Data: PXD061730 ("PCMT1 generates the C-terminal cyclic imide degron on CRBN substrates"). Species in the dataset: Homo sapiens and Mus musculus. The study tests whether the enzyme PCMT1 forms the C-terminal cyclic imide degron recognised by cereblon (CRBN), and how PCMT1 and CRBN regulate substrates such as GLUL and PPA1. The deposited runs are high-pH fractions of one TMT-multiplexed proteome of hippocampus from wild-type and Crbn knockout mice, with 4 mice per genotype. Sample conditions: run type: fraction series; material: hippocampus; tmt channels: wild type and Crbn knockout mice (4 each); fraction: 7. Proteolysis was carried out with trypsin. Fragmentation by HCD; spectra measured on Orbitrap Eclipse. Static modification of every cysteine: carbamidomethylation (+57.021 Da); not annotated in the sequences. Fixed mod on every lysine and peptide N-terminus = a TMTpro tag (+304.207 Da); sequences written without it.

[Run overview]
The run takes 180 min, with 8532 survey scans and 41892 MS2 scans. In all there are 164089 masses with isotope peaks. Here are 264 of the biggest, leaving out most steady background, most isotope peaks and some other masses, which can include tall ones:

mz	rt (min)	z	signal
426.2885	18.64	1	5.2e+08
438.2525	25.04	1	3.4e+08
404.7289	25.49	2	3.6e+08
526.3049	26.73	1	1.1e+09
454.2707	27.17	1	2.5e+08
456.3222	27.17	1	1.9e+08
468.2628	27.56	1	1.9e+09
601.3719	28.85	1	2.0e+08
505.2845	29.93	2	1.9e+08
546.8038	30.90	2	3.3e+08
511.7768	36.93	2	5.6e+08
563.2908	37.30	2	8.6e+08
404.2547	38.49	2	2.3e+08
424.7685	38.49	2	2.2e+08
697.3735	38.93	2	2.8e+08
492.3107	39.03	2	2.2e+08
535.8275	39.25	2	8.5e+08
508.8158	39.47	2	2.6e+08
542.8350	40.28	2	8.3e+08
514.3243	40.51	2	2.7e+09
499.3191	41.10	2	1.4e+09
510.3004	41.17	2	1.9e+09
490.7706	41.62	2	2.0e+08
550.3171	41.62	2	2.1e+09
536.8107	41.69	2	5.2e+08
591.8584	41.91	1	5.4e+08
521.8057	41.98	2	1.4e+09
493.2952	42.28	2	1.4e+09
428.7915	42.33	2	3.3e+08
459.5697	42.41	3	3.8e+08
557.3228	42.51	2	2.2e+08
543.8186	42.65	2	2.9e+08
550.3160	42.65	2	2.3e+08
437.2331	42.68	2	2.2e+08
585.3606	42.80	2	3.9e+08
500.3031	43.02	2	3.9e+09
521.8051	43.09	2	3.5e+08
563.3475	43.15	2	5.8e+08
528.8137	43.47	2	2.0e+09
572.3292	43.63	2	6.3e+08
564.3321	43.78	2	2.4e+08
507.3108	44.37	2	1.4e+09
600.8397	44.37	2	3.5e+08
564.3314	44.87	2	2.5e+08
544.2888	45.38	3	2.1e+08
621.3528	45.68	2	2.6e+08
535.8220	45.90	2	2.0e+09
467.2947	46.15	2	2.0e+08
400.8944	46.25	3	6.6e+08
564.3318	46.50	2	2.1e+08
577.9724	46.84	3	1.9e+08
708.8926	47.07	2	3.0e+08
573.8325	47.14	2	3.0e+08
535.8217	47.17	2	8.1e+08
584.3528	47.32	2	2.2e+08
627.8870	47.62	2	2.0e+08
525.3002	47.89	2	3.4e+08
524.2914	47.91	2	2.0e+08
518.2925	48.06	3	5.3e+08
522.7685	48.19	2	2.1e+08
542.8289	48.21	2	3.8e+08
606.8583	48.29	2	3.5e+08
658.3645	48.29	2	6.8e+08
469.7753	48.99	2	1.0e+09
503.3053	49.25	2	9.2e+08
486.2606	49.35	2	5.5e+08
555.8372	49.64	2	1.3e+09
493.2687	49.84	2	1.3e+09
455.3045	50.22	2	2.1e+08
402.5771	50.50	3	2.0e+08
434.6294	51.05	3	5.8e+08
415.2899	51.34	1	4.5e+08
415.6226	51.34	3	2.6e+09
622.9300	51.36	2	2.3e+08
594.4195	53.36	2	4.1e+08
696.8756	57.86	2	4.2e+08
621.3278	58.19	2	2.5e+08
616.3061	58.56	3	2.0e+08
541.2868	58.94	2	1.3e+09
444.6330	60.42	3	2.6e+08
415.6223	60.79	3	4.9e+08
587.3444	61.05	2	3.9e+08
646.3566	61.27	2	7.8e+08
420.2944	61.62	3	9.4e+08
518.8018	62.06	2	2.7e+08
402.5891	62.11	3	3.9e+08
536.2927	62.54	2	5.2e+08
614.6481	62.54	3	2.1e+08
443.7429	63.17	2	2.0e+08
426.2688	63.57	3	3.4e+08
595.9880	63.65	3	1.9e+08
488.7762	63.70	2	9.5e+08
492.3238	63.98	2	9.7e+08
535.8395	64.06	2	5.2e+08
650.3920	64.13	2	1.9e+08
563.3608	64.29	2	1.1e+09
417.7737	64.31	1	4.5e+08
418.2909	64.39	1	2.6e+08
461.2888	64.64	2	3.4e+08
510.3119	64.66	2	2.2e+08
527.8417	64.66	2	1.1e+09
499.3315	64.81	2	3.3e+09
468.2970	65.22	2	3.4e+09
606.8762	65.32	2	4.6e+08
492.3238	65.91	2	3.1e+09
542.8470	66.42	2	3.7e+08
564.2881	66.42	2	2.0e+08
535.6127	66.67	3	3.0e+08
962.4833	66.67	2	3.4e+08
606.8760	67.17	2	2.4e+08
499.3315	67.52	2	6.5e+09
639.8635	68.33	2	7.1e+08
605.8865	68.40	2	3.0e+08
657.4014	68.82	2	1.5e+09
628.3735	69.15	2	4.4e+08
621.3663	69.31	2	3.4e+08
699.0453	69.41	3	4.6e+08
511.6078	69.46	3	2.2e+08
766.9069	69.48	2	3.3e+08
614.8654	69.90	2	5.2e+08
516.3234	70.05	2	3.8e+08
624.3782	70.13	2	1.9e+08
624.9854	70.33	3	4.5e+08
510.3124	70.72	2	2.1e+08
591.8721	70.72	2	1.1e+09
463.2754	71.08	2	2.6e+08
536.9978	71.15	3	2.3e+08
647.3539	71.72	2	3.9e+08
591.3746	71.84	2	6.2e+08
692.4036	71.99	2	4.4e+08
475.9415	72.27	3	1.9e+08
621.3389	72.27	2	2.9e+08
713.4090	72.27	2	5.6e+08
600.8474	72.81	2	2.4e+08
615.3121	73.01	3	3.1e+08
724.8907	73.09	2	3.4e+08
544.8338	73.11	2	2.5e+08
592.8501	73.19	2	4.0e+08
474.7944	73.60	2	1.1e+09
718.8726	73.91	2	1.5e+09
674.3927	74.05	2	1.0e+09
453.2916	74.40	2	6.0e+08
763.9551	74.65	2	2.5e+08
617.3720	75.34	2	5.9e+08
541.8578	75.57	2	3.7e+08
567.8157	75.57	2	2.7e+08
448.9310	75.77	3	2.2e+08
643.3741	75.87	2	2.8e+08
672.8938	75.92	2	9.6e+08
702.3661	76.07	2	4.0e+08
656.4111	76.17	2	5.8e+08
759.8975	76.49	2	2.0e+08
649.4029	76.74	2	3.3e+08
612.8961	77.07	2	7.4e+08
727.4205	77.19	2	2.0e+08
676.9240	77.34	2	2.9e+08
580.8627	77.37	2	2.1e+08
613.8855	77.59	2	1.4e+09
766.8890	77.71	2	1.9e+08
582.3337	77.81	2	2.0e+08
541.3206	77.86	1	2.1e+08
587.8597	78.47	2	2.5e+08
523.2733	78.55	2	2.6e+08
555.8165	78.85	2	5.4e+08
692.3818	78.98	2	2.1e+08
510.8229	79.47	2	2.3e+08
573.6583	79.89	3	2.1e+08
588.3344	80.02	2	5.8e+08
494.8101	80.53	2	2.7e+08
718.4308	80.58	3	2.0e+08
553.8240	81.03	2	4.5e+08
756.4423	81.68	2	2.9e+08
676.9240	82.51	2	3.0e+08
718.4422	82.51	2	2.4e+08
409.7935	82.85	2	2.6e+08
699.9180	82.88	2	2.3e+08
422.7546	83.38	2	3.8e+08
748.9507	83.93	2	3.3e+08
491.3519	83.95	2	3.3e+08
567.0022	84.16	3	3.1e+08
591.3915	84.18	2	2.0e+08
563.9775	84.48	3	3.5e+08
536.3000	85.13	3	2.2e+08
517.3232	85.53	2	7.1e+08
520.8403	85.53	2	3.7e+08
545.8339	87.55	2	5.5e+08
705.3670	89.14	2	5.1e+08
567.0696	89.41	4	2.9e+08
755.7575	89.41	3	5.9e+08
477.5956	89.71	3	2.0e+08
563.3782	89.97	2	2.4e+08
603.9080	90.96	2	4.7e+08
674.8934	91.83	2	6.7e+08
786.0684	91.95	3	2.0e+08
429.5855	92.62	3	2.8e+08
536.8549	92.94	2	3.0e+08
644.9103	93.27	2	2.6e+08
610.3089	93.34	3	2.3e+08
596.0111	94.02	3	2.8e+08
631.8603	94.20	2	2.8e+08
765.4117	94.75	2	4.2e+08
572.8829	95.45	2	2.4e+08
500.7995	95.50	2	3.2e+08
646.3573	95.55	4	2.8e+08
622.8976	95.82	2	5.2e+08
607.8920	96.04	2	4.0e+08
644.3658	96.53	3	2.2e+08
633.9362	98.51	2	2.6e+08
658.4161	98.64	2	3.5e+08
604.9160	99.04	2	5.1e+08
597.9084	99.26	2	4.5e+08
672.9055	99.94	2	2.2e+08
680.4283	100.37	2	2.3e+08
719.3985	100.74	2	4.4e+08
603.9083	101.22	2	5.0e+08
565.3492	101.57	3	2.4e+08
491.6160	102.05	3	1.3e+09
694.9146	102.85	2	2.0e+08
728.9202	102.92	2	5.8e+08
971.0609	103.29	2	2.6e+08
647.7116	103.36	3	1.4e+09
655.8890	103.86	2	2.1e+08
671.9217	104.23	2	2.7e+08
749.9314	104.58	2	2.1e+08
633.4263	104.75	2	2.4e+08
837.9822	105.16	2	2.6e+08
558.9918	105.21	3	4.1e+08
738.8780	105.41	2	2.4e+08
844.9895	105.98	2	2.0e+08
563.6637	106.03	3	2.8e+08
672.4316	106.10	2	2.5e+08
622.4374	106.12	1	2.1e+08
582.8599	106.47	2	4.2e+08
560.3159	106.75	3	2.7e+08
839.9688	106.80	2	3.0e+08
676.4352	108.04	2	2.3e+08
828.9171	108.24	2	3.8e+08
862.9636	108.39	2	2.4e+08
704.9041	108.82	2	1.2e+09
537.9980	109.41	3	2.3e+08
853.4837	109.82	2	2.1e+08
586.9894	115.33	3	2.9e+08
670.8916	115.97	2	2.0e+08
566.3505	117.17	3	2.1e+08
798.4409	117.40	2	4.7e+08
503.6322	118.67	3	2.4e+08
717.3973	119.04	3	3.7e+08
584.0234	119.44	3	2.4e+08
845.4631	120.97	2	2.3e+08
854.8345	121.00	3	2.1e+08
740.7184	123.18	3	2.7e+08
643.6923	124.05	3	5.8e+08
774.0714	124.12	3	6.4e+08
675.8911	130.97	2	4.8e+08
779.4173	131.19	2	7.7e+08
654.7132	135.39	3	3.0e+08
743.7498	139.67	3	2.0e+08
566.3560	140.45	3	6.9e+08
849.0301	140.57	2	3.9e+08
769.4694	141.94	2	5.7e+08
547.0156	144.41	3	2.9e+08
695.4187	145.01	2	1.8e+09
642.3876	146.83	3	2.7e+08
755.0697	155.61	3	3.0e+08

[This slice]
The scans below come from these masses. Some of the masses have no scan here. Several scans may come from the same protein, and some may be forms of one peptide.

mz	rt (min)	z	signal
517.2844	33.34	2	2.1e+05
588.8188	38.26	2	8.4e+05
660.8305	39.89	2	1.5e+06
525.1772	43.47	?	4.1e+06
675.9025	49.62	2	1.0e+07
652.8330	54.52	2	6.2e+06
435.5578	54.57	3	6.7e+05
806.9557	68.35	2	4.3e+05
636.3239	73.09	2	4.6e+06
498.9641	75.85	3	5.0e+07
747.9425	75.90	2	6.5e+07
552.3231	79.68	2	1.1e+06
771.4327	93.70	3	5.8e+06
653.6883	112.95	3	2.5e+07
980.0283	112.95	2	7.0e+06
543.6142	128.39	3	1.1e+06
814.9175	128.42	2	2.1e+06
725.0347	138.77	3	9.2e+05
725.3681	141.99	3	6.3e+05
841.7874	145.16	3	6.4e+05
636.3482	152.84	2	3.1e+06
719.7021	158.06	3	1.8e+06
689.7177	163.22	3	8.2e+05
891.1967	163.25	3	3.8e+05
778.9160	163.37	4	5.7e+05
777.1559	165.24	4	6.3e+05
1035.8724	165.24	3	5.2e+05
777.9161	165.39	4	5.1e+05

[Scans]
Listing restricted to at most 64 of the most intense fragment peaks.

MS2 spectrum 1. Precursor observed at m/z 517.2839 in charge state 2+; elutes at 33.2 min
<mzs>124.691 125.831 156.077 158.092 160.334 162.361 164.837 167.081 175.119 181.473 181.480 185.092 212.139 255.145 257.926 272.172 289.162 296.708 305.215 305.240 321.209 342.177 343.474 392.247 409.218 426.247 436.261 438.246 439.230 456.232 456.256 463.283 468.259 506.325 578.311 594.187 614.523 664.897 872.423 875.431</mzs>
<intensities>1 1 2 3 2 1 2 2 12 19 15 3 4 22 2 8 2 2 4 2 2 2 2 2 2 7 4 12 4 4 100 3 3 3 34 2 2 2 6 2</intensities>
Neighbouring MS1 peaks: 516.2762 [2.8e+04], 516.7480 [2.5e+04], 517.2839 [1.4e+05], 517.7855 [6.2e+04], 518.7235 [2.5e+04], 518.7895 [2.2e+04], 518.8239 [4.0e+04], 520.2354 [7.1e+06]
Candidate: SADPSPR (90%)
Source protein: ATPase PAAT (Paat, Q9D2Q3)
Peaks accounted for: [(158.09, "y1-17"), (167.08, "PS-18 internal"), (175.12, "y1"), (185.09, "PS internal"), (255.15, "y2-17"), (272.17, "y2"), (305.22, "whole tag"), (342.18, "y3-17"), (392.25, "b1"), (438.25, "y4-18"), (439.23, "y4-17"), (456.26, "y4"), (463.28, "b2"), (578.31, "b3")]

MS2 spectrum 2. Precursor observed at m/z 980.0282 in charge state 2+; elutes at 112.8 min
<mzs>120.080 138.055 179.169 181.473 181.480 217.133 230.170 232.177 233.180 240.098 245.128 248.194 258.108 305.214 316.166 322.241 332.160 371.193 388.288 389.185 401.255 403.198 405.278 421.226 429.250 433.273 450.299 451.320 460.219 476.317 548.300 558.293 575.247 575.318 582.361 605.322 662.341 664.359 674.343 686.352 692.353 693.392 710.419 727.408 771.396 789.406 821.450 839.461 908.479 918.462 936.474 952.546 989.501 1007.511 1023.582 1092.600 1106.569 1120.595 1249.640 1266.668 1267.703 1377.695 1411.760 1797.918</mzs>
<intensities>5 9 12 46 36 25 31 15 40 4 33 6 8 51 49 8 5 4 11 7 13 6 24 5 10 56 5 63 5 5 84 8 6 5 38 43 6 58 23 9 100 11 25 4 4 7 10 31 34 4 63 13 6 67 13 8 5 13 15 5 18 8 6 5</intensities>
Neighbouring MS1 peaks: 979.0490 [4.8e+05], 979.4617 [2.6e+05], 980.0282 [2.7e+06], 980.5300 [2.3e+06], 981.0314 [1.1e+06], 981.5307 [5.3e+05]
Candidate: QDGSPFAIEQMK (99%)
Source protein: 3-hydroxyisobutyryl-CoA hydrolase, mitochondrial (Hibch, Q8QZS1)
Peaks accounted for: [(120.08, "imm. F"), (217.13, "PF-28 internal"), (240.10, "EQ-18 internal"), (245.13, "PF internal"), (258.11, "EQ internal"), (305.21, "whole tag"), (316.17, "PFA internal"), (332.16, "SPF internal"), (371.19, "IEQ internal"), (389.19, "GSPF internal"), (403.20, "SPFA internal"), (405.28, "a1"), (429.25, "PFAI internal"), (433.27, "b1"), (451.32, "y1"), (548.30, "b2"), (558.29, "PFAIE internal"), (582.36, "y2"), (605.32, "b3"), (664.36, "a4"), (674.34, "b4-18"), (686.35, "PFAIEQ internal"), (692.35, "b4"), (693.39, "y3-17"), (710.42, "y3"), (771.40, "b5-18"), (789.41, "b5"), (821.45, "y4-18"), (839.46, "y4"), (908.48, "a6"), (918.46, "b6-18"), (936.47, "b6"), (952.55, "y5"), (989.50, "b7-18"), (1007.51, "b7"), (1023.58, "y6"), (1092.60, "a8"), (1120.60, "b8"), (1249.64, "b9"), (1267.70, "y8"), (1377.70, "b10"), (1411.76, "y10")]

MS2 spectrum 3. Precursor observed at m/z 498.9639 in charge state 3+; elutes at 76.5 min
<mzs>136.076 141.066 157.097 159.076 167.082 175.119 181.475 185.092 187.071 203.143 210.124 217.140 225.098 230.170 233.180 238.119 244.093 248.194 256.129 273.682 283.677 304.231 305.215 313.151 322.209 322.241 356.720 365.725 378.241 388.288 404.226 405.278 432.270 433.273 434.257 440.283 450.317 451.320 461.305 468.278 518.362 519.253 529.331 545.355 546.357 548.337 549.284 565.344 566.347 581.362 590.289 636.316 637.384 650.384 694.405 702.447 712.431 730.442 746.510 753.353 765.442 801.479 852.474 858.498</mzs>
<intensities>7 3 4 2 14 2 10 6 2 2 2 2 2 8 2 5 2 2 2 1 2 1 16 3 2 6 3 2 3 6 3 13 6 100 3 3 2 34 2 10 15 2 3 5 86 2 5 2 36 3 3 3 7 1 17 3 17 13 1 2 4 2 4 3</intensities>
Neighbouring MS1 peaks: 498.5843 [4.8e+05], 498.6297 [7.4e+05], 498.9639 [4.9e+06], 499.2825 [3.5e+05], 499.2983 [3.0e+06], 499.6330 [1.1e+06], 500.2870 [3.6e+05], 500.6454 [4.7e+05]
Candidate: QLPSAGADK (99%)
Source protein: Alpha-endosulfine (Ensa, P60840)
Peaks accounted for: [(141.07, "SA-18 internal"), (157.10, "PS-28 internal"), (159.08, "SA internal"), (167.08, "PS-18 internal"), (185.09, "PS internal"), (187.07, "AD internal"), (238.12, "PSA-18 internal"), (244.09, "GAD internal"), (256.13, "PSA internal"), (283.68, "y2^2+"), (305.22, "whole tag"), (313.15, "PSAG internal"), (405.28, "a1"), (433.27, "b1"), (451.32, "y1"), (518.36, "a2"), (529.33, "b2-17"), (546.36, "b2"), (548.34, "y2-18"), (566.35, "y2"), (637.38, "y3"), (694.41, "y4"), (702.45, "a4"), (712.43, "b4-18"), (730.44, "b4"), (765.44, "y5"), (801.48, "b5"), (852.47, "y6"), (858.50, "b6")]

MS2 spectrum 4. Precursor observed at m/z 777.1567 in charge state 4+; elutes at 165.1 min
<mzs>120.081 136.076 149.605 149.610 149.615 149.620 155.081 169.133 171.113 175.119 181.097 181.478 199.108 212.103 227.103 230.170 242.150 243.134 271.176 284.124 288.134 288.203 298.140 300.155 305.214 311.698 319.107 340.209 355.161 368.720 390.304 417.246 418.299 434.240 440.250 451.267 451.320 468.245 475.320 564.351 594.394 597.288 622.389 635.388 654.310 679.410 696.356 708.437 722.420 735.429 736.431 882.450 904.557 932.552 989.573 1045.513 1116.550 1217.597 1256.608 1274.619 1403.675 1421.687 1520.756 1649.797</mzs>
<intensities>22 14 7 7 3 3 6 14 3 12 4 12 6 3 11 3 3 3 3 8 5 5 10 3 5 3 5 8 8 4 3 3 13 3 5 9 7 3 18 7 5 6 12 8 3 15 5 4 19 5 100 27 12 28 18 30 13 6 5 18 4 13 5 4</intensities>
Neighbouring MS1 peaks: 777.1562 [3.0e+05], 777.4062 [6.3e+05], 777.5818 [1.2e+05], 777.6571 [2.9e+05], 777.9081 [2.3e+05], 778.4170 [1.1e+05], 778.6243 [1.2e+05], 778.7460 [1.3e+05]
Candidate: LGFGGPVGPEAGLEVFGTAYCSALYLR (99%)
Source protein: Glycerol-3-phosphate phosphatase (Pgp, Q8CHP8)
Peaks accounted for: [(120.08, "imm. F"), (136.08, "imm. Y"), (155.08, "GP internal"), (171.11, "GL internal"), (175.12, "y1"), (199.11, "PE-28 internal"), (212.10, "GGP internal"), (227.10, "PE internal"), (242.15, "AGL internal"), (243.13, "LE internal"), (271.18, "y2-17"), (284.12, "GPE internal"), (288.20, "y2"), (298.14, "PEA internal"), (300.16, "GLE internal"), (305.21, "whole tag"), (319.11, "CSA internal"), (355.16, "GPEA internal"), (390.30, "a1"), (418.30, "b1"), (434.24, "y3-17"), (451.27, "y3"), (468.25, "PEAGL internal"), (475.32, "b2"), (564.35, "y4"), (594.39, "a3"), (597.29, "PEAGLE internal"), (622.39, "b3"), (635.39, "y5"), (679.41, "b4"), (708.44, "a5"), (722.42, "y6"), (736.43, "b5"), (882.45, "y7"), (904.56, "a7"), (932.55, "b7"), (989.57, "b8"), (1045.51, "y8"), (1116.55, "y9"), (1217.60, "y10"), (1256.61, "y11-18"), (1274.62, "y11"), (1403.68, "y12-18"), (1421.69, "y12"), (1520.76, "y13"), (1649.80, "y14")]

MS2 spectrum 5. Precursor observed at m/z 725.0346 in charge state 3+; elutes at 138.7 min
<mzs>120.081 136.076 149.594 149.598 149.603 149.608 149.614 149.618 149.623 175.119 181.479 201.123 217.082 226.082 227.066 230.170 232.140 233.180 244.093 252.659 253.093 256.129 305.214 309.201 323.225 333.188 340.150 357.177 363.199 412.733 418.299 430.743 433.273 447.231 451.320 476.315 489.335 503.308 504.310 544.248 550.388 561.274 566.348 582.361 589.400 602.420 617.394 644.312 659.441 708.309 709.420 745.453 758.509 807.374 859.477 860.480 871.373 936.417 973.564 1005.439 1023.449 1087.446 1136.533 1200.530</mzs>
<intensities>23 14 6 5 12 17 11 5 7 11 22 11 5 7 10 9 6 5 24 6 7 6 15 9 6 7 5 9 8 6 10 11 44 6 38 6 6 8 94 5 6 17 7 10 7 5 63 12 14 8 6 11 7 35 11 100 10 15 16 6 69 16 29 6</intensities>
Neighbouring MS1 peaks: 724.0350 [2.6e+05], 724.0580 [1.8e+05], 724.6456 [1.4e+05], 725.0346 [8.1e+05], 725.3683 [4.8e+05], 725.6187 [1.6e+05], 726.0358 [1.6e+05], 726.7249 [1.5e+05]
Candidate: QALQDLLSEYM[+15.9949]NNTGR (99%)
Source protein: Catenin alpha-2 (Ctnna2, Q61301)
Peaks accounted for: [(136.08, "imm. Y"), (175.12, "y1"), (201.12, "LS internal"), (217.08, "SE internal"), (232.14, "y2"), (244.09, "QD internal"), (305.21, "whole tag"), (333.19, "y3"), (357.18, "LQD internal"), (433.27, "b1"), (447.23, "y4"), (476.32, "a2"), (504.31, "b2"), (544.25, "y5-17"), (561.27, "y5"), (589.40, "a3"), (617.39, "b3"), (644.31, "y6-64"), (708.31, "y6"), (745.45, "b4"), (807.37, "y7-64"), (860.48, "b5"), (871.37, "y7"), (936.42, "y8-64"), (973.56, "b6"), (1023.45, "y9-64"), (1087.45, "y9"), (1136.53, "y10-64"), (1200.53, "y10")]

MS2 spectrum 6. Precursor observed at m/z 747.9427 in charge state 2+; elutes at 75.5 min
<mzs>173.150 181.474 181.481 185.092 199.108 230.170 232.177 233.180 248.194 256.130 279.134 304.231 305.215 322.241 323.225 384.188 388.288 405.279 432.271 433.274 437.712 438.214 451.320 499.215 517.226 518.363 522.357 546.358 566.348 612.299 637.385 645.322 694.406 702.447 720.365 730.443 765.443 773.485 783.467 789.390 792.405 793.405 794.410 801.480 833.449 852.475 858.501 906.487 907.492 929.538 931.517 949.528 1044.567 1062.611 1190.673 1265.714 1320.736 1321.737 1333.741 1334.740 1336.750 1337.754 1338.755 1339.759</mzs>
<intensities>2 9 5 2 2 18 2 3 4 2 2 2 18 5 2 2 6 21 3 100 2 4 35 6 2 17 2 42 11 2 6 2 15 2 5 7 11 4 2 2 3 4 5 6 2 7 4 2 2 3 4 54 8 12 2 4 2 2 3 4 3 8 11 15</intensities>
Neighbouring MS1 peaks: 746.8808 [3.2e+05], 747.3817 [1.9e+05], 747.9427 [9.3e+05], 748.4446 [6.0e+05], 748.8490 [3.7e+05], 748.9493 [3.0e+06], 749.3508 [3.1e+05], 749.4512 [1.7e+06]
Same neutral mass as scan 3, at another charge. The peaks in common include scan 3's b5, b6, y1, y2, y3, y4, y5 and y6.
Candidate: QLPSAGADK (99%)
Source protein: Alpha-endosulfine (Ensa, P60840)
Peaks accounted for: [(185.09, "PS internal"), (256.13, "PSA internal"), (305.22, "whole tag"), (384.19, "PSAGA internal"), (405.28, "a1"), (433.27, "b1"), (451.32, "y1"), (499.22, "PSAGAD internal"), (518.36, "a2"), (546.36, "b2"), (566.35, "y2"), (637.39, "y3"), (694.41, "y4"), (702.45, "a4"), (730.44, "b4"), (765.44, "y5"), (773.49, "a5"), (783.47, "b5-18"), (801.48, "b5"), (852.48, "y6"), (858.50, "b6"), (929.54, "b7"), (931.52, "y7-18"), (949.53, "y7"), (1044.57, "b8"), (1062.61, "y8")]

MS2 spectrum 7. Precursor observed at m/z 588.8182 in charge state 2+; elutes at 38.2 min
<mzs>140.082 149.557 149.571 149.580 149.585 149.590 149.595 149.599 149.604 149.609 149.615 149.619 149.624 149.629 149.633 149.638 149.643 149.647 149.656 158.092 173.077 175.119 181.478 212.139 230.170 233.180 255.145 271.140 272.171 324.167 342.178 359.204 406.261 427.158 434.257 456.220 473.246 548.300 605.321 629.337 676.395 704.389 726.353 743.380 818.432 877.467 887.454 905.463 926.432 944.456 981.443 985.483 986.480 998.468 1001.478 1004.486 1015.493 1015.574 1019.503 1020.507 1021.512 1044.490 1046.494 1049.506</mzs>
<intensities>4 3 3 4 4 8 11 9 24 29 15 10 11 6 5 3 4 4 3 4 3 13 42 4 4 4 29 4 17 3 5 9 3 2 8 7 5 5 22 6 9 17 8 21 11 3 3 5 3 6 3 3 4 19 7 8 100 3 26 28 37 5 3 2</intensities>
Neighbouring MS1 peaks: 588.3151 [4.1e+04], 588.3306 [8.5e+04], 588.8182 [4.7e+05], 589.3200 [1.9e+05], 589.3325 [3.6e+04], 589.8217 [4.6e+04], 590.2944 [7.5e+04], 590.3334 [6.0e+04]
Candidate: ENGVNSPR (99%)
Source protein: Apoptosis-stimulating of p53 protein 2 (Tp53bp2, Q8CG79)
Peaks accounted for: [(158.09, "y1-17"), (175.12, "y1"), (255.15, "y2-17"), (271.14, "NGV internal"), (272.17, "y2"), (342.18, "y3-17"), (359.20, "y3"), (406.26, "a1"), (434.26, "b1"), (456.22, "y4-17"), (473.25, "y4"), (548.30, "b2"), (605.32, "b3"), (629.34, "y6"), (676.40, "a4"), (704.39, "b4"), (726.35, "y7-17"), (743.38, "y7"), (818.43, "b5"), (877.47, "a6"), (887.45, "b6-18"), (905.46, "b6"), (985.48, "b7-17")]

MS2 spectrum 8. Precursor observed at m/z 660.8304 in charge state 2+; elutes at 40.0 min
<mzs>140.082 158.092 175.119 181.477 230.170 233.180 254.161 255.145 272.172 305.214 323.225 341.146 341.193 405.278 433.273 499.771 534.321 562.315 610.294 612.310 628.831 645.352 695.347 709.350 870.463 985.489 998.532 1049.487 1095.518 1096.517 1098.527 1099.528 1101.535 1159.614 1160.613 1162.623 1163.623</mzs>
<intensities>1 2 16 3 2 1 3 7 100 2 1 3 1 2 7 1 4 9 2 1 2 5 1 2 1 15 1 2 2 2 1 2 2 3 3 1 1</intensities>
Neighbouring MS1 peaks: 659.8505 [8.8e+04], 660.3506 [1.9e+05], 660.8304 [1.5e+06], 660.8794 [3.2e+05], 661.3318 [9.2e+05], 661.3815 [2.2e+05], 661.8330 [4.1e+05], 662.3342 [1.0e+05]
Candidate: QEM[+15.9949]PQDPR (99%)
Source protein: Small glutamine-rich tetratricopeptide repeat-containing protein alpha (Sgta, Q8BJU0)
Peaks accounted for: [(158.09, "y1-17"), (175.12, "y1"), (254.16, "y2-18"), (255.15, "y2-17"), (272.17, "y2"), (305.21, "whole tag"), (341.15, "PQD internal"), (405.28, "a1"), (433.27, "b1"), (534.32, "a2"), (562.32, "b2"), (612.31, "y5"), (628.83, "parent-64^2+"), (645.35, "b3-64"), (695.35, "y6-64"), (709.35, "b3"), (870.46, "b5-64"), (985.49, "b6-64"), (1049.49, "b6")]

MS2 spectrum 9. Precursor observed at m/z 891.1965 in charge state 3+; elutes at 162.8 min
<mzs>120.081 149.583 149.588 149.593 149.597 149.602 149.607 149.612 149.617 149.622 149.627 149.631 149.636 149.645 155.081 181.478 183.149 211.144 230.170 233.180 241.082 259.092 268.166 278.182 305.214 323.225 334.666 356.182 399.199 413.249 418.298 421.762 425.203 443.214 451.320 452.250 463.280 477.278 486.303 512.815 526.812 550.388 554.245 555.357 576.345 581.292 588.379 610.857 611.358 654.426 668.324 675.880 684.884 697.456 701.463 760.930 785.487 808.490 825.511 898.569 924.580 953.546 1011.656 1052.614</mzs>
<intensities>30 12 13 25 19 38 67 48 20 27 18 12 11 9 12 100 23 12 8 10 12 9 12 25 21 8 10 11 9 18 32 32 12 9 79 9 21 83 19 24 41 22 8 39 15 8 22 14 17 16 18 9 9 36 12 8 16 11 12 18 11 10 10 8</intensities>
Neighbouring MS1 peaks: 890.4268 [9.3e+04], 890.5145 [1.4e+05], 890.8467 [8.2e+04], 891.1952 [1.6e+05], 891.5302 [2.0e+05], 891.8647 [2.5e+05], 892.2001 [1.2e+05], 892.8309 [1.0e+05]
Candidate: IHVGNQVVSELGPIVQFVK (99%)
Source protein: Metaxin-2 (Mtx2, O88441)
Peaks accounted for: [(120.08, "imm. F"), (268.17, "LGP internal"), (278.18, "b2^2+"), (305.21, "whole tag"), (399.20, "VGNQ internal"), (413.25, "b5^2+"), (418.30, "b1"), (451.32, "y1"), (477.28, "b6^2+"), (526.81, "b7^2+"), (550.39, "y2"), (555.36, "b2"), (576.35, "b8^2+"), (610.86, "b9-18^2+"), (611.36, "b9-18^2+ iso1"), (654.43, "b3"), (697.46, "y3"), (808.49, "y4-17"), (825.51, "y4"), (924.58, "y5"), (953.55, "b6"), (1052.61, "b7")]

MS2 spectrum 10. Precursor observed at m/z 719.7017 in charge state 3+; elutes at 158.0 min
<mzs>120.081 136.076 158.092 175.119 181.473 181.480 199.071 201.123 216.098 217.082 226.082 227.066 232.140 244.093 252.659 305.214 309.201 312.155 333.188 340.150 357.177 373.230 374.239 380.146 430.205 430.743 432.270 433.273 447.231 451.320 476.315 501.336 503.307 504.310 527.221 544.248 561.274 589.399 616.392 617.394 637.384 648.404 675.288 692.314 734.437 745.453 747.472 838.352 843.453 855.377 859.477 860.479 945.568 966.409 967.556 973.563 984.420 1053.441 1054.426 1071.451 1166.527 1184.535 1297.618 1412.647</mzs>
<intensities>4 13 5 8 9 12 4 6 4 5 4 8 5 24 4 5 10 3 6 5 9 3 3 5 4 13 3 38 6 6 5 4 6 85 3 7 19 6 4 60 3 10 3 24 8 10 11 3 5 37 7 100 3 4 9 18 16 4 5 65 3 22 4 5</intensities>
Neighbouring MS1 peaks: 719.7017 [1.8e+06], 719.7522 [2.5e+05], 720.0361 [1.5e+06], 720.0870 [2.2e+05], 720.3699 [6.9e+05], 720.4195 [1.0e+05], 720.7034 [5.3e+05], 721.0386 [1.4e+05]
Against scan 5, the neutral mass is about 16.00 Da lighter. Shared peaks include scan 5's b4, b5, b6, y1, y2, y3, y4 and y5. Moved by the same mass: scan 5's y6 to 692.31, y7 to 855.38, y9 to 1071.45, y10 to 1184.54.
Candidate: QALQDLLSEYMNNTGR (99%)
Source protein: Catenin alpha-2 (Ctnna2, Q61301)
Peaks accounted for: [(136.08, "imm. Y"), (158.09, "y1-17"), (175.12, "y1"), (199.07, "SE-18 internal"), (201.12, "LS internal"), (216.10, "NT internal"), (217.08, "SE internal"), (232.14, "y2"), (244.09, "QD internal"), (305.21, "whole tag"), (333.19, "y3"), (357.18, "LQD internal"), (380.15, "SEY internal"), (430.21, "y4-17"), (433.27, "b1"), (447.23, "y4"), (476.32, "a2"), (504.31, "b2"), (527.22, "y9-18^2+"), (544.25, "y5-17"), (561.27, "y5"), (589.40, "a3"), (617.39, "b3"), (675.29, "y6-17"), (692.31, "y6"), (745.45, "b4"), (838.35, "y7-17"), (843.45, "b5-17"), (855.38, "y7"), (860.48, "b5"), (945.57, "a6"), (966.41, "y8-18"), (973.56, "b6"), (984.42, "y8"), (1053.44, "y9-18"), (1054.43, "y9-17"), (1071.45, "y9"), (1166.53, "y10-18"), (1184.54, "y10"), (1297.62, "y11"), (1412.65, "y12")]

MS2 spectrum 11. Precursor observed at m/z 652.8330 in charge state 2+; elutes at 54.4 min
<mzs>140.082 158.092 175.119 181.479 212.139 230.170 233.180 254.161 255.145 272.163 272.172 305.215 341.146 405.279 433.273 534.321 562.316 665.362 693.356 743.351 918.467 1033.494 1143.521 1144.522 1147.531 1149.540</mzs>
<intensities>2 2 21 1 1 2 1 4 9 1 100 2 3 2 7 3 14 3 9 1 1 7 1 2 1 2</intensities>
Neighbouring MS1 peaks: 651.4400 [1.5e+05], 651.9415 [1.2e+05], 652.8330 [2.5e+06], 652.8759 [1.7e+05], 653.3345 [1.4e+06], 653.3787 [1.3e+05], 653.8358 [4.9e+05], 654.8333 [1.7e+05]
Compared with scan 8, this peptide measures about 15.99 Da lighter. Recurring here: scan 8's b1, b2, y1 and y2. Shifted by that mass: that scan's b3 to 693.36, b6 to 1033.49.
Candidate: QEMPQDPR (99%)
Source protein: Small glutamine-rich tetratricopeptide repeat-containing protein alpha (Sgta, Q8BJU0)
Peaks accounted for: [(158.09, "y1-17"), (175.12, "y1"), (254.16, "y2-18"), (255.15, "y2-17"), (272.17, "y2"), (305.22, "whole tag"), (341.15, "PQD internal"), (405.28, "a1"), (433.27, "b1"), (534.32, "a2"), (562.32, "b2"), (665.36, "a3"), (693.36, "b3"), (743.35, "y6"), (918.47, "b5"), (1033.49, "b6")]

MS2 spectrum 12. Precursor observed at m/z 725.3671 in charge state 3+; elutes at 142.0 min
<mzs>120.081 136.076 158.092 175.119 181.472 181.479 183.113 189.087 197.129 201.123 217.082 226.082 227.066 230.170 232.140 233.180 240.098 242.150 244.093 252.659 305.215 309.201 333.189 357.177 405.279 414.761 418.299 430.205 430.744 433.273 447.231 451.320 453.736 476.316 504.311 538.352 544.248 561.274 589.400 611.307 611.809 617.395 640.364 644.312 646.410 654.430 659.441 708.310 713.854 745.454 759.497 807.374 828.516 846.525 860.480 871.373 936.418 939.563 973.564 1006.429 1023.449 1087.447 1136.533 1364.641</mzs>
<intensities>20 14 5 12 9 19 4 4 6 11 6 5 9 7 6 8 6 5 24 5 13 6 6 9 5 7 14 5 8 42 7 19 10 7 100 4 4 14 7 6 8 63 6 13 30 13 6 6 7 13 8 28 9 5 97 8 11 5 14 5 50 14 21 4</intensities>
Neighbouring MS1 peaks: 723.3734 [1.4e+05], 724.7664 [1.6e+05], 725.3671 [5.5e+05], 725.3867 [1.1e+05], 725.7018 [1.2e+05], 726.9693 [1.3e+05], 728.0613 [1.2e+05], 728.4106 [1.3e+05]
Candidate: QALQDLLSEYM[+15.9949]NNTGR at M+1 (99%)
Source protein: Catenin alpha-2 (Ctnna2, Q61301)
Peaks accounted for: [(136.08, "imm. Y"), (158.09, "y1-17"), (175.12, "y1"), (183.11, "LS-18 internal"), (189.09, "SE-28 internal"), (201.12, "LS internal"), (217.08, "SE internal"), (232.14, "y2"), (242.15, "LQ internal"), (244.09, "QD internal"), (305.22, "whole tag"), (333.19, "y3"), (357.18, "LQD internal"), (405.28, "a1"), (430.21, "y4-17"), (433.27, "b1"), (447.23, "y4"), (476.32, "a2"), (504.31, "b2"), (544.25, "y5-17"), (561.27, "y5"), (589.40, "a3"), (617.40, "b3"), (644.31, "y6-64"), (708.31, "y6"), (745.45, "b4"), (807.37, "y7-64"), (860.48, "b5"), (871.37, "y7"), (936.42, "y8-64"), (973.56, "b6"), (1023.45, "y9-64"), (1087.45, "y9"), (1136.53, "y10-64"), (1364.64, "y12-64")]

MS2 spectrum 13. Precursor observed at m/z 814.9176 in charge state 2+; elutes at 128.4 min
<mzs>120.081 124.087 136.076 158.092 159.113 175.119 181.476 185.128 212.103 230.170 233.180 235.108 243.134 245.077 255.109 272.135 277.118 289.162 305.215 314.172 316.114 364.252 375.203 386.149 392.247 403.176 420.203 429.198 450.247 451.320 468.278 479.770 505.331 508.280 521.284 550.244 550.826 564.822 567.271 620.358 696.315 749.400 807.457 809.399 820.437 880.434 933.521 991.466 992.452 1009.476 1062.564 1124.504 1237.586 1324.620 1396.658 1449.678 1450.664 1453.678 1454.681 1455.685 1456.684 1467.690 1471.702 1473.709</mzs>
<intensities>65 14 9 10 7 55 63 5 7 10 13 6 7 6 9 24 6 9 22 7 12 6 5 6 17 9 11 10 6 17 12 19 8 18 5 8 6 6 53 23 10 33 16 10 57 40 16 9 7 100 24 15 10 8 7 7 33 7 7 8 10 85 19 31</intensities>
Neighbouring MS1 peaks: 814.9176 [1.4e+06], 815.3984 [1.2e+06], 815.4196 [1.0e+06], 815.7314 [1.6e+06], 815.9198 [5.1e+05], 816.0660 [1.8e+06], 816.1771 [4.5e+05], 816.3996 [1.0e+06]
Candidate: SLDEAIEFMNR (99%)
Source protein: Aldehyde dehydrogenase family 3 member B1 (Aldh3b1, Q80VQ0)
Peaks accounted for: [(120.08, "imm. F"), (158.09, "y1-17"), (175.12, "y1"), (185.13, "AI internal"), (243.13, "IE internal"), (245.08, "DE internal"), (272.14, "y2-17"), (277.12, "EF internal"), (289.16, "y2"), (305.22, "whole tag"), (314.17, "EAI internal"), (316.11, "DEA internal"), (364.25, "a1"), (392.25, "b1"), (403.18, "y3-17"), (420.20, "y3"), (429.20, "LDEA internal"), (505.33, "b2"), (550.24, "y4-17"), (567.27, "y4"), (620.36, "b3"), (696.32, "y5"), (749.40, "b4"), (809.40, "y6"), (820.44, "b5"), (880.43, "y7"), (933.52, "b6"), (991.47, "y8-18"), (992.45, "y8-17"), (1009.48, "y8"), (1062.56, "b7"), (1124.50, "y9"), (1237.59, "y10")]

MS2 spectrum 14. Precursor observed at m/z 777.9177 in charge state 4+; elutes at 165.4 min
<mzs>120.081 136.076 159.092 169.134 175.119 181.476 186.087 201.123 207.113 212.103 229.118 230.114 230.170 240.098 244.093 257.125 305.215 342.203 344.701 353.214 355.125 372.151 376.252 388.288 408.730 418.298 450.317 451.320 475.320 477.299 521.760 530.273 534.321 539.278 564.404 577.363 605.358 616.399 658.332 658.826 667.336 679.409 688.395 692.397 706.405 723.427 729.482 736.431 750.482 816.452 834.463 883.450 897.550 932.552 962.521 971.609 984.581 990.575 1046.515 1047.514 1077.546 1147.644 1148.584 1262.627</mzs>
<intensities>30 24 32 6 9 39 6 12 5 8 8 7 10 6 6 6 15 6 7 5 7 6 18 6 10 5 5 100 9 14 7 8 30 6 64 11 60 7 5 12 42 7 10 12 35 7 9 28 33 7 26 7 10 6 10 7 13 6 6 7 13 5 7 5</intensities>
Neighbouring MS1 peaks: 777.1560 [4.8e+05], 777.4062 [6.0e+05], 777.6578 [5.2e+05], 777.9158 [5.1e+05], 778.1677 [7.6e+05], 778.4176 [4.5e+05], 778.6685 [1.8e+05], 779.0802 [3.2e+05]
Candidate: ATGATQQDANASSLLDIYSFWLK (99%)
Source protein: EG331392 protein (Gm5124, B2RQA0)
Peaks accounted for: [(120.08, "imm. F"), (136.08, "imm. Y"), (159.09, "imm. W"), (186.09, "AN internal"), (201.12, "SL internal"), (212.10, "TQ-18 internal"), (229.12, "LD internal"), (230.11, "TQ internal"), (244.09, "QD internal"), (257.13, "QQ internal"), (305.22, "whole tag"), (342.20, "LLD internal"), (372.15, "QQD internal"), (376.25, "b1"), (451.32, "y1"), (477.30, "b2"), (534.32, "b3"), (564.40, "y2"), (577.36, "a4"), (605.36, "b4"), (706.41, "b5"), (750.48, "y3"), (816.45, "b6-18"), (834.46, "b6"), (897.55, "y4"), (962.52, "b7"), (984.58, "y5"), (1077.55, "b8"), (1147.64, "y6"), (1148.58, "b9"), (1262.63, "b10")]

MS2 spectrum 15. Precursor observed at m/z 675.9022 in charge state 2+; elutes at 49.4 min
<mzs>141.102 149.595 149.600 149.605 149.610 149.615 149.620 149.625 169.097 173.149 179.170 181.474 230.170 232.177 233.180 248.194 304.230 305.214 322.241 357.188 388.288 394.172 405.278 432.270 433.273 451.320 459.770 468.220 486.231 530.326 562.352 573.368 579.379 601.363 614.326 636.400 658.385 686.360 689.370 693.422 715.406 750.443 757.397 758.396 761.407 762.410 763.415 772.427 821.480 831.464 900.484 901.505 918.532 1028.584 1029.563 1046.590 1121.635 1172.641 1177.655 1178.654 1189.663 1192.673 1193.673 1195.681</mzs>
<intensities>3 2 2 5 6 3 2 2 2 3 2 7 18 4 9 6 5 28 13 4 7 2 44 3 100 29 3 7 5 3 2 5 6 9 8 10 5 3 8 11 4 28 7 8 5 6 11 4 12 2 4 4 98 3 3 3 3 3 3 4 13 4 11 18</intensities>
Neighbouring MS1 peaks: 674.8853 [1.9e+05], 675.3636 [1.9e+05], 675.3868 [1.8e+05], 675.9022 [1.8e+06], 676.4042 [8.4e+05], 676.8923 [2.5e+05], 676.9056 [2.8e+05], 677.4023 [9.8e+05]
Candidate: QPAGGGQK (99%)
Source protein: EG331392 protein (Gm5124, B2RQA0)
Peaks accounted for: [(141.10, "PA-28 internal"), (169.10, "PA internal"), (305.21, "whole tag"), (405.28, "a1"), (433.27, "b1"), (451.32, "y1"), (459.77, "y7^2+"), (468.22, "PAGGGQ internal"), (530.33, "b2"), (562.35, "y2-17"), (573.37, "a3"), (579.38, "y2"), (601.36, "b3"), (636.40, "y3"), (658.39, "b4"), (693.42, "y4"), (715.41, "b5"), (750.44, "y5"), (772.43, "b6"), (821.48, "y6"), (900.48, "b7"), (901.51, "y7-17"), (918.53, "y7")]

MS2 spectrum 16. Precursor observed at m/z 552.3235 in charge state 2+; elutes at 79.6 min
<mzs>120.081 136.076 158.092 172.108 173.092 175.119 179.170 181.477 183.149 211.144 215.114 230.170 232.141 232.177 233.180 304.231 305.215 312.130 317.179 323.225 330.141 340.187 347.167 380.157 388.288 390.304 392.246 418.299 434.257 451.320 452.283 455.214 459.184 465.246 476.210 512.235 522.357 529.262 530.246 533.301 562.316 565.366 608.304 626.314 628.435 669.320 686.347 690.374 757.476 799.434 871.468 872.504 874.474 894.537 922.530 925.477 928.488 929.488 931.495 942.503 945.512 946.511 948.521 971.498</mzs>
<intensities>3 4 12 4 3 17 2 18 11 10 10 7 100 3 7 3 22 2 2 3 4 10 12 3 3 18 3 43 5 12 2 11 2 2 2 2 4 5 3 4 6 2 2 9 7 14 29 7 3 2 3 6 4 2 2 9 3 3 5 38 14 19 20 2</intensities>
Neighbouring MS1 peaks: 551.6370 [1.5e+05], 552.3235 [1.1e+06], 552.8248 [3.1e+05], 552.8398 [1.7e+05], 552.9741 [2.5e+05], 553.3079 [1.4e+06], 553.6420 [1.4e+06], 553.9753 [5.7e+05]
Candidate: LPLEN[+0.9840]GR (99%)
Source protein: Glycerol-3-phosphate phosphatase (Pgp, Q8CHP8)
Peaks accounted for: [(158.09, "y1-17"), (175.12, "y1"), (183.15, "PL-28 internal"), (211.14, "PL internal"), (215.11, "y2-17"), (232.14, "y2"), (305.22, "whole tag"), (330.14, "y3-17"), (340.19, "PLE internal"), (347.17, "y3"), (390.30, "a1"), (418.30, "b1"), (455.21, "PLEN[+0.9840] internal"), (459.18, "y4-17"), (476.21, "y4"), (512.24, "PLEN[+0.9840]G internal"), (628.44, "b3"), (669.32, "y6-17"), (686.35, "y6"), (757.48, "b4"), (872.50, "b5")]

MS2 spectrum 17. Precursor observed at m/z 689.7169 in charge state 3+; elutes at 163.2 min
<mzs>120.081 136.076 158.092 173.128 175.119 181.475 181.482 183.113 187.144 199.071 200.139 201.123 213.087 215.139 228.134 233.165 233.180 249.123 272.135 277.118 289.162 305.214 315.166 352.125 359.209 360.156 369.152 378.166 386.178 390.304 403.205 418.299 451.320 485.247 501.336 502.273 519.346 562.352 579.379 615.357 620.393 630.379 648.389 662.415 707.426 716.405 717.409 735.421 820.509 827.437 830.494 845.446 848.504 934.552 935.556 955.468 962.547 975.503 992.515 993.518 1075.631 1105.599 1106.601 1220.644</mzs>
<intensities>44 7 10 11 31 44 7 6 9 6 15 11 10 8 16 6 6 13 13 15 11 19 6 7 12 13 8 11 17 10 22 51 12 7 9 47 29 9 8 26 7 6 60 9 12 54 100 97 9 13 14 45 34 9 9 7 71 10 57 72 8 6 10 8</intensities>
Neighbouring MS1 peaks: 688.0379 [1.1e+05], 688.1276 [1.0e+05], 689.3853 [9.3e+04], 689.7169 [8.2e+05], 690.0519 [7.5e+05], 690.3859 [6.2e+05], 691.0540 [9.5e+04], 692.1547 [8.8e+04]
Candidate: LTESLNIFETIVNNR (99%)
Source protein: Guanine nucleotide-binding protein subunit alpha-13 (Gna13, P27601)
Peaks accounted for: [(120.08, "imm. F"), (158.09, "y1-17"), (173.13, "SL-28 internal"), (175.12, "y1"), (183.11, "SL-18 internal"), (187.14, "TI-28 internal"), (200.14, "LN-28 internal"), (201.12, "SL internal"), (215.14, "TI internal"), (228.13, "LN internal"), (249.12, "FE-28 internal"), (272.14, "y2-17"), (277.12, "FE internal"), (289.16, "y2"), (305.21, "whole tag"), (315.17, "SLN internal"), (360.16, "FET-18 internal"), (378.17, "FET internal"), (386.18, "y3-17"), (390.30, "a1"), (403.21, "y3"), (418.30, "b1"), (485.25, "y4-17"), (501.34, "b2-18"), (502.27, "y4"), (519.35, "b2"), (615.36, "y5"), (620.39, "a3"), (630.38, "b3-18"), (648.39, "b3"), (707.43, "a4"), (716.41, "y6"), (717.41, "b4-18"), (735.42, "b4"), (820.51, "a5"), (827.44, "y7-18"), (830.49, "b5-18"), (845.45, "y7"), (848.50, "b5"), (934.55, "a6"), (935.56, "a6 iso1"), (962.55, "b6"), (992.52, "y8"), (1075.63, "b7"), (1105.60, "y9")]

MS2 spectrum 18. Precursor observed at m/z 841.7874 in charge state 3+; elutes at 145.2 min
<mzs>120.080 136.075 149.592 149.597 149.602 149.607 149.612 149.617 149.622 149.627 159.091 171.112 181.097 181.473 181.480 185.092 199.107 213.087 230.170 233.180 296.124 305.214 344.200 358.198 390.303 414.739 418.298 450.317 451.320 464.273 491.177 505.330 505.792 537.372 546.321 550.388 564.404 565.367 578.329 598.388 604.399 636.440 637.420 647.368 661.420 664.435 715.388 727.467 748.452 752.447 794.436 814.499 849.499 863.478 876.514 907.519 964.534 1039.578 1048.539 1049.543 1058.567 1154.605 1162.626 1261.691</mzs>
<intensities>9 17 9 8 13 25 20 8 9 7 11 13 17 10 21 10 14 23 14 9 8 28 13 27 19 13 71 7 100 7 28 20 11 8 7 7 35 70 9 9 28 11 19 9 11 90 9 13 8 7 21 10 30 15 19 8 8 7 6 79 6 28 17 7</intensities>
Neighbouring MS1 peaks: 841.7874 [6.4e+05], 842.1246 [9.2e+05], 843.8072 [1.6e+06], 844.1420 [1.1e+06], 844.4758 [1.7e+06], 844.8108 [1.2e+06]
Candidate: IFVPDYDPTIEDSYLK (99%)
Source protein: Ras-related protein M-Ras (Mras, O08989)
Peaks accounted for: [(120.08, "imm. F"), (136.08, "imm. Y"), (171.11, "PT-28 internal"), (181.10, "PT-18 internal"), (185.09, "PD-28 internal"), (199.11, "PT internal"), (213.09, "PD internal"), (305.21, "whole tag"), (390.30, "a1"), (418.30, "b1"), (451.32, "y1"), (491.18, "PDYD internal"), (537.37, "a2"), (564.40, "y2"), (565.37, "b2"), (636.44, "a3"), (664.44, "b3"), (727.47, "y3"), (814.50, "y4"), (876.51, "b5"), (1039.58, "b6"), (1058.57, "y6"), (1154.61, "b7")]
Further peaks fit a co-eluting peptide: ISVGSDADLVIWDPDSVK [z=3] - b2 505.33, y2 550.39, b3 604.40, y3 637.42, b4 661.42, b5 748.45, y4 752.45, y5 849.50, b6 863.48, b8 1049.54, b9 1162.63, b10 1261.69

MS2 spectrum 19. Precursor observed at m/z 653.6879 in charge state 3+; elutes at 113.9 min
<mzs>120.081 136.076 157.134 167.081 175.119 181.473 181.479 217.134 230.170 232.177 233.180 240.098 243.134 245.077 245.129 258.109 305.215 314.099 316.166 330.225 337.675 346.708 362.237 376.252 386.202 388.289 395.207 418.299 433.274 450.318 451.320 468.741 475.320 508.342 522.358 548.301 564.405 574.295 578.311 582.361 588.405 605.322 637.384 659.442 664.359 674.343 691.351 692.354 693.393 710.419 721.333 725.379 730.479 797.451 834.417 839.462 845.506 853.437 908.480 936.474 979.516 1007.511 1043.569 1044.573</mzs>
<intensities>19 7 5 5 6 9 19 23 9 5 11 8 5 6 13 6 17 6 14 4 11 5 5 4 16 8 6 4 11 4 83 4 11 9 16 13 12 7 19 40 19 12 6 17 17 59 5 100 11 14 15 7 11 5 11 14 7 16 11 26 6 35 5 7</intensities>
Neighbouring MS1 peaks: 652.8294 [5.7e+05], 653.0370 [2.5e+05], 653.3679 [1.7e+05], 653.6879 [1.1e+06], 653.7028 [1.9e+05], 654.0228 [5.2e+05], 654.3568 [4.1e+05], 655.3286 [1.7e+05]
Same neutral mass as scan 2, at another charge. Shared peaks include scan 2's b3, b4, b6, b7, y1, y2, y3 and y4.
Candidate: QDGSPFAIEQMK (99%)
Source protein: 3-hydroxyisobutyryl-CoA hydrolase, mitochondrial (Hibch, Q8QZS1)
Peaks accounted for: [(120.08, "imm. F"), (217.13, "PF-28 internal"), (240.10, "EQ-18 internal"), (243.13, "IE internal"), (245.13, "PF internal"), (258.11, "EQ internal"), (305.22, "whole tag"), (316.17, "PFA internal"), (433.27, "b1"), (451.32, "y1"), (548.30, "b2"), (582.36, "y2"), (605.32, "b3"), (664.36, "a4"), (674.34, "b4-18"), (692.35, "b4"), (693.39, "y3-17"), (710.42, "y3"), (839.46, "y4"), (908.48, "a6"), (936.47, "b6"), (979.52, "a7"), (1007.51, "b7")]

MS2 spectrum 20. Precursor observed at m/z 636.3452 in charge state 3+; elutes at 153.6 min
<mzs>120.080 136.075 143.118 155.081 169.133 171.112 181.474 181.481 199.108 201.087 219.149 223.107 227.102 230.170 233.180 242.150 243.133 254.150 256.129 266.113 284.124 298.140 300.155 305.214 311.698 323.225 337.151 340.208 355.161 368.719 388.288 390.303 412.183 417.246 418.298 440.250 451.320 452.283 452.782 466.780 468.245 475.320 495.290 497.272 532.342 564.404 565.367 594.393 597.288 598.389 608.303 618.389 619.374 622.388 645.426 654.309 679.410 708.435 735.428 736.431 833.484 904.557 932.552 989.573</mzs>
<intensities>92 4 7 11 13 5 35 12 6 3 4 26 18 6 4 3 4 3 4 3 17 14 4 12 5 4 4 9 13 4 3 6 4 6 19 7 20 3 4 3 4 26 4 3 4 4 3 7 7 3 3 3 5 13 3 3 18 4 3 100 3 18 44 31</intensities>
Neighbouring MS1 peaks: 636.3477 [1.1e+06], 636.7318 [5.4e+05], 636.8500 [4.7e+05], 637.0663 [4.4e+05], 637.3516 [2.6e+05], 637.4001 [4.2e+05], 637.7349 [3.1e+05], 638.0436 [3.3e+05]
Relative to scan 4, the neutral mass is about 1198.58 Da lighter. Shared peaks include scan 4's b1, b2, b3, b4, b5, b7 and b8. Moved by the same mass: scan 4's y12 to 223.11 (y2 here).
Candidate: LGFGGPVGPEAGLEVFG (99%)
Source protein: Glycerol-3-phosphate phosphatase (Pgp, Q8CHP8)
Peaks accounted for: [(120.08, "imm. F"), (143.12, "GL-28 internal"), (155.08, "GP internal"), (171.11, "GL internal"), (199.11, "PE-28 internal"), (201.09, "EA internal"), (223.11, "y2"), (227.10, "PE internal"), (242.15, "AGL internal"), (243.13, "LE internal"), (254.15, "GPV internal"), (266.11, "GPE-18 internal"), (284.12, "GPE internal"), (298.14, "PEA internal"), (300.16, "GLE internal"), (305.21, "whole tag"), (355.16, "GPEA internal"), (390.30, "a1"), (418.30, "b1"), (468.25, "PEAGL internal"), (475.32, "b2"), (594.39, "a3"), (597.29, "PEAGLE internal"), (622.39, "b3"), (679.41, "b4"), (708.44, "a5"), (736.43, "b5"), (833.48, "b6"), (904.56, "a7"), (932.55, "b7"), (989.57, "b8")]

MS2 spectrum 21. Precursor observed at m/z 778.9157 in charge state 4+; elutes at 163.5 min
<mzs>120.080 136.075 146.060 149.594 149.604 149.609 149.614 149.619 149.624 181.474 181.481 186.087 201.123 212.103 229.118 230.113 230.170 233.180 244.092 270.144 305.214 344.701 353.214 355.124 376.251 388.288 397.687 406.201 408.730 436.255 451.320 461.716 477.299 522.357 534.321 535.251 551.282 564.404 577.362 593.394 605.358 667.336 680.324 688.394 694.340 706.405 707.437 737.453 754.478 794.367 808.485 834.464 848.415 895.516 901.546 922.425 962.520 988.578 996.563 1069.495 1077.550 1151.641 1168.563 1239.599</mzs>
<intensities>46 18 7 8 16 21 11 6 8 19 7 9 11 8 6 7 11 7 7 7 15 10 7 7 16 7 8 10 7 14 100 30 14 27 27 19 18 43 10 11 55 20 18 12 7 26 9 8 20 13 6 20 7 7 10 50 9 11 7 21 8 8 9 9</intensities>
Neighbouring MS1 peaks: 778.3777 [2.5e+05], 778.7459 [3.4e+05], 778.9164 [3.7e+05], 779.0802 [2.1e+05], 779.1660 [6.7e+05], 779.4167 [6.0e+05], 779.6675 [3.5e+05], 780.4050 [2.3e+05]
Compared with scan 14, the neutral mass is about 3.99 Da heavier. The peaks in common include that scan's b3, b4, b5, b6, b7, b8, y1 and y2. Shifted by that mass: scan 14's y3 to 754.48, y4 to 901.55, y5 to 988.58, y6 to 1151.64.
Candidate: ATGATQQDANASSLLDIYSFW[+3.9949]LK (90%)
Source protein: EG331392 protein (Gm5124, B2RQA0)
Peaks accounted for: [(120.08, "imm. F"), (136.08, "imm. Y"), (186.09, "AN internal"), (201.12, "SL internal"), (212.10, "TQ-18 internal"), (229.12, "LD internal"), (230.11, "TQ internal"), (244.09, "QD internal"), (305.21, "whole tag"), (376.25, "b1"), (451.32, "y1"), (477.30, "b2"), (534.32, "b3"), (564.40, "y2"), (577.36, "a4"), (605.36, "b4"), (688.39, "b5-18"), (706.41, "b5"), (737.45, "y3-17"), (754.48, "y3"), (834.46, "b6"), (901.55, "y4"), (962.52, "b7"), (988.58, "y5"), (1077.55, "b8"), (1151.64, "y6")]

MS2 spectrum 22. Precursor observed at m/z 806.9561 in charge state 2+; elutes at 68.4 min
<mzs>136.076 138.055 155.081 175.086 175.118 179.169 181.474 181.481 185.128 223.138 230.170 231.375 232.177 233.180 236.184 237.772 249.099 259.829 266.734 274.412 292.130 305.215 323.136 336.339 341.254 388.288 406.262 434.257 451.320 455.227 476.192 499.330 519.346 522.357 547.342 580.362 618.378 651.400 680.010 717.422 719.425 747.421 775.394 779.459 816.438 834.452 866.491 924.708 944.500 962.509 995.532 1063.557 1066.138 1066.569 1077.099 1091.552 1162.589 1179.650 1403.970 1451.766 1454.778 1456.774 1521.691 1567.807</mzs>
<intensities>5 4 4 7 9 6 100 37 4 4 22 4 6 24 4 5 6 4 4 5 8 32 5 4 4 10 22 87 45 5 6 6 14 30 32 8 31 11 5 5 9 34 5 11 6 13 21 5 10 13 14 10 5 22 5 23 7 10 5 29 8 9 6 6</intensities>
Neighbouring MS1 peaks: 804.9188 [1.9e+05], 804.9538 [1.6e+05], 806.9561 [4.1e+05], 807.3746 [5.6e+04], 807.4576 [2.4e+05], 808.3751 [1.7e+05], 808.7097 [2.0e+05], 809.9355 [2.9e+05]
Candidate: EIAESQEAK (99%)
Source protein: Apoptosis-stimulating of p53 protein 2 (Tp53bp2, Q8CG79)
Peaks accounted for: [(185.13, "IA internal"), (305.22, "whole tag"), (406.26, "a1"), (434.26, "b1"), (451.32, "y1"), (519.35, "a2"), (522.36, "y2"), (547.34, "b2"), (618.38, "b3"), (651.40, "y3"), (719.43, "a4"), (747.42, "b4"), (779.46, "y4"), (816.44, "b5-18"), (834.45, "b5"), (866.49, "y5"), (944.50, "b6-18"), (962.51, "b6"), (995.53, "y6"), (1063.56, "a7"), (1066.57, "y7"), (1091.55, "b7"), (1162.59, "b8"), (1179.65, "y8")]

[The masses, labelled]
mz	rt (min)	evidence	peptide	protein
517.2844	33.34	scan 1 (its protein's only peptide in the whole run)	SADPSPR	Paat (rests on one peptide)
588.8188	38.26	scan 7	ENGVNSPR	Tp53bp2
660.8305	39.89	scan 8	QEM[+15.9949]PQDPR	Sgta
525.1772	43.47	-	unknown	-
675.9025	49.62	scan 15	QPAGGGQK	EG331392 protein (B2RQA0)
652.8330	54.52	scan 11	QEMPQDPR	Sgta
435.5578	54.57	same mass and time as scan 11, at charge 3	QEMPQDPR	Sgta
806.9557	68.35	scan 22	EIAESQEAK	Tp53bp2
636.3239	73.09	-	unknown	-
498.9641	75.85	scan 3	QLPSAGADK	Ensa
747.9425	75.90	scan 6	QLPSAGADK	Ensa
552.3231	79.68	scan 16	LPLEN[+0.9840]GR	Pgp
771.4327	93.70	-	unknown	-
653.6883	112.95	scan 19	QDGSPFAIEQMK	Hibch
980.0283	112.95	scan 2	QDGSPFAIEQMK	Hibch
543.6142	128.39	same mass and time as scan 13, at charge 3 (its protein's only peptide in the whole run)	SLDEAIEFMNR	Aldh3b1 (rests on one peptide)
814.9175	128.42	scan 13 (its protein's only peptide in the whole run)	SLDEAIEFMNR	Aldh3b1 (rests on one peptide)
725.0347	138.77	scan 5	QALQDLLSEYM[+15.9949]NNTGR	Ctnna2
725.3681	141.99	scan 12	QALQDLLSEYM[+15.9949]NNTGR at M+1	Ctnna2
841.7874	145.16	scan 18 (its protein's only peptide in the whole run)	IFVPDYDPTIEDSYLK	Mras (rests on one peptide)
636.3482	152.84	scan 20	LGFGGPVGPEAGLEVFG	Pgp
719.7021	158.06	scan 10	QALQDLLSEYMNNTGR	Ctnna2
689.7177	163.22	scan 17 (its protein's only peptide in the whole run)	LTESLNIFETIVNNR	Gna13 (rests on one peptide)
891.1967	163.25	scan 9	IHVGNQVVSELGPIVQFVK	Mtx2
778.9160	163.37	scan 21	ATGATQQDANASSLLDIYSFW[+3.9949]LK	EG331392 protein (B2RQA0)
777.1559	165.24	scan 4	LGFGGPVGPEAGLEVFGTAYCSALYLR	Pgp
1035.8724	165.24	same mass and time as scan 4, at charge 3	LGFGGPVGPEAGLEVFGTAYCSALYLR	Pgp
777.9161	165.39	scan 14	ATGATQQDANASSLLDIYSFWLK	EG331392 protein (B2RQA0)

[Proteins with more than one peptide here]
- Scans 4, 16 and 20: 3 peptides of Glycerol-3-phosphate phosphatase (Pgp, Q8CHP8). These scans cover residues 84-110 and 204-210 of its 321 residues.
- Scans 7 and 22: 2 peptides of Apoptosis-stimulating of p53 protein 2 (Tp53bp2, Q8CG79). These scans cover residues 116-123 and 181-189 of its 1128 residues.
- Scans 14, 15 and 21: 2 peptides of EG331392 protein (Gm5124, B2RQA0). These scans cover residues 37-59 and 416-423 of its 509 residues.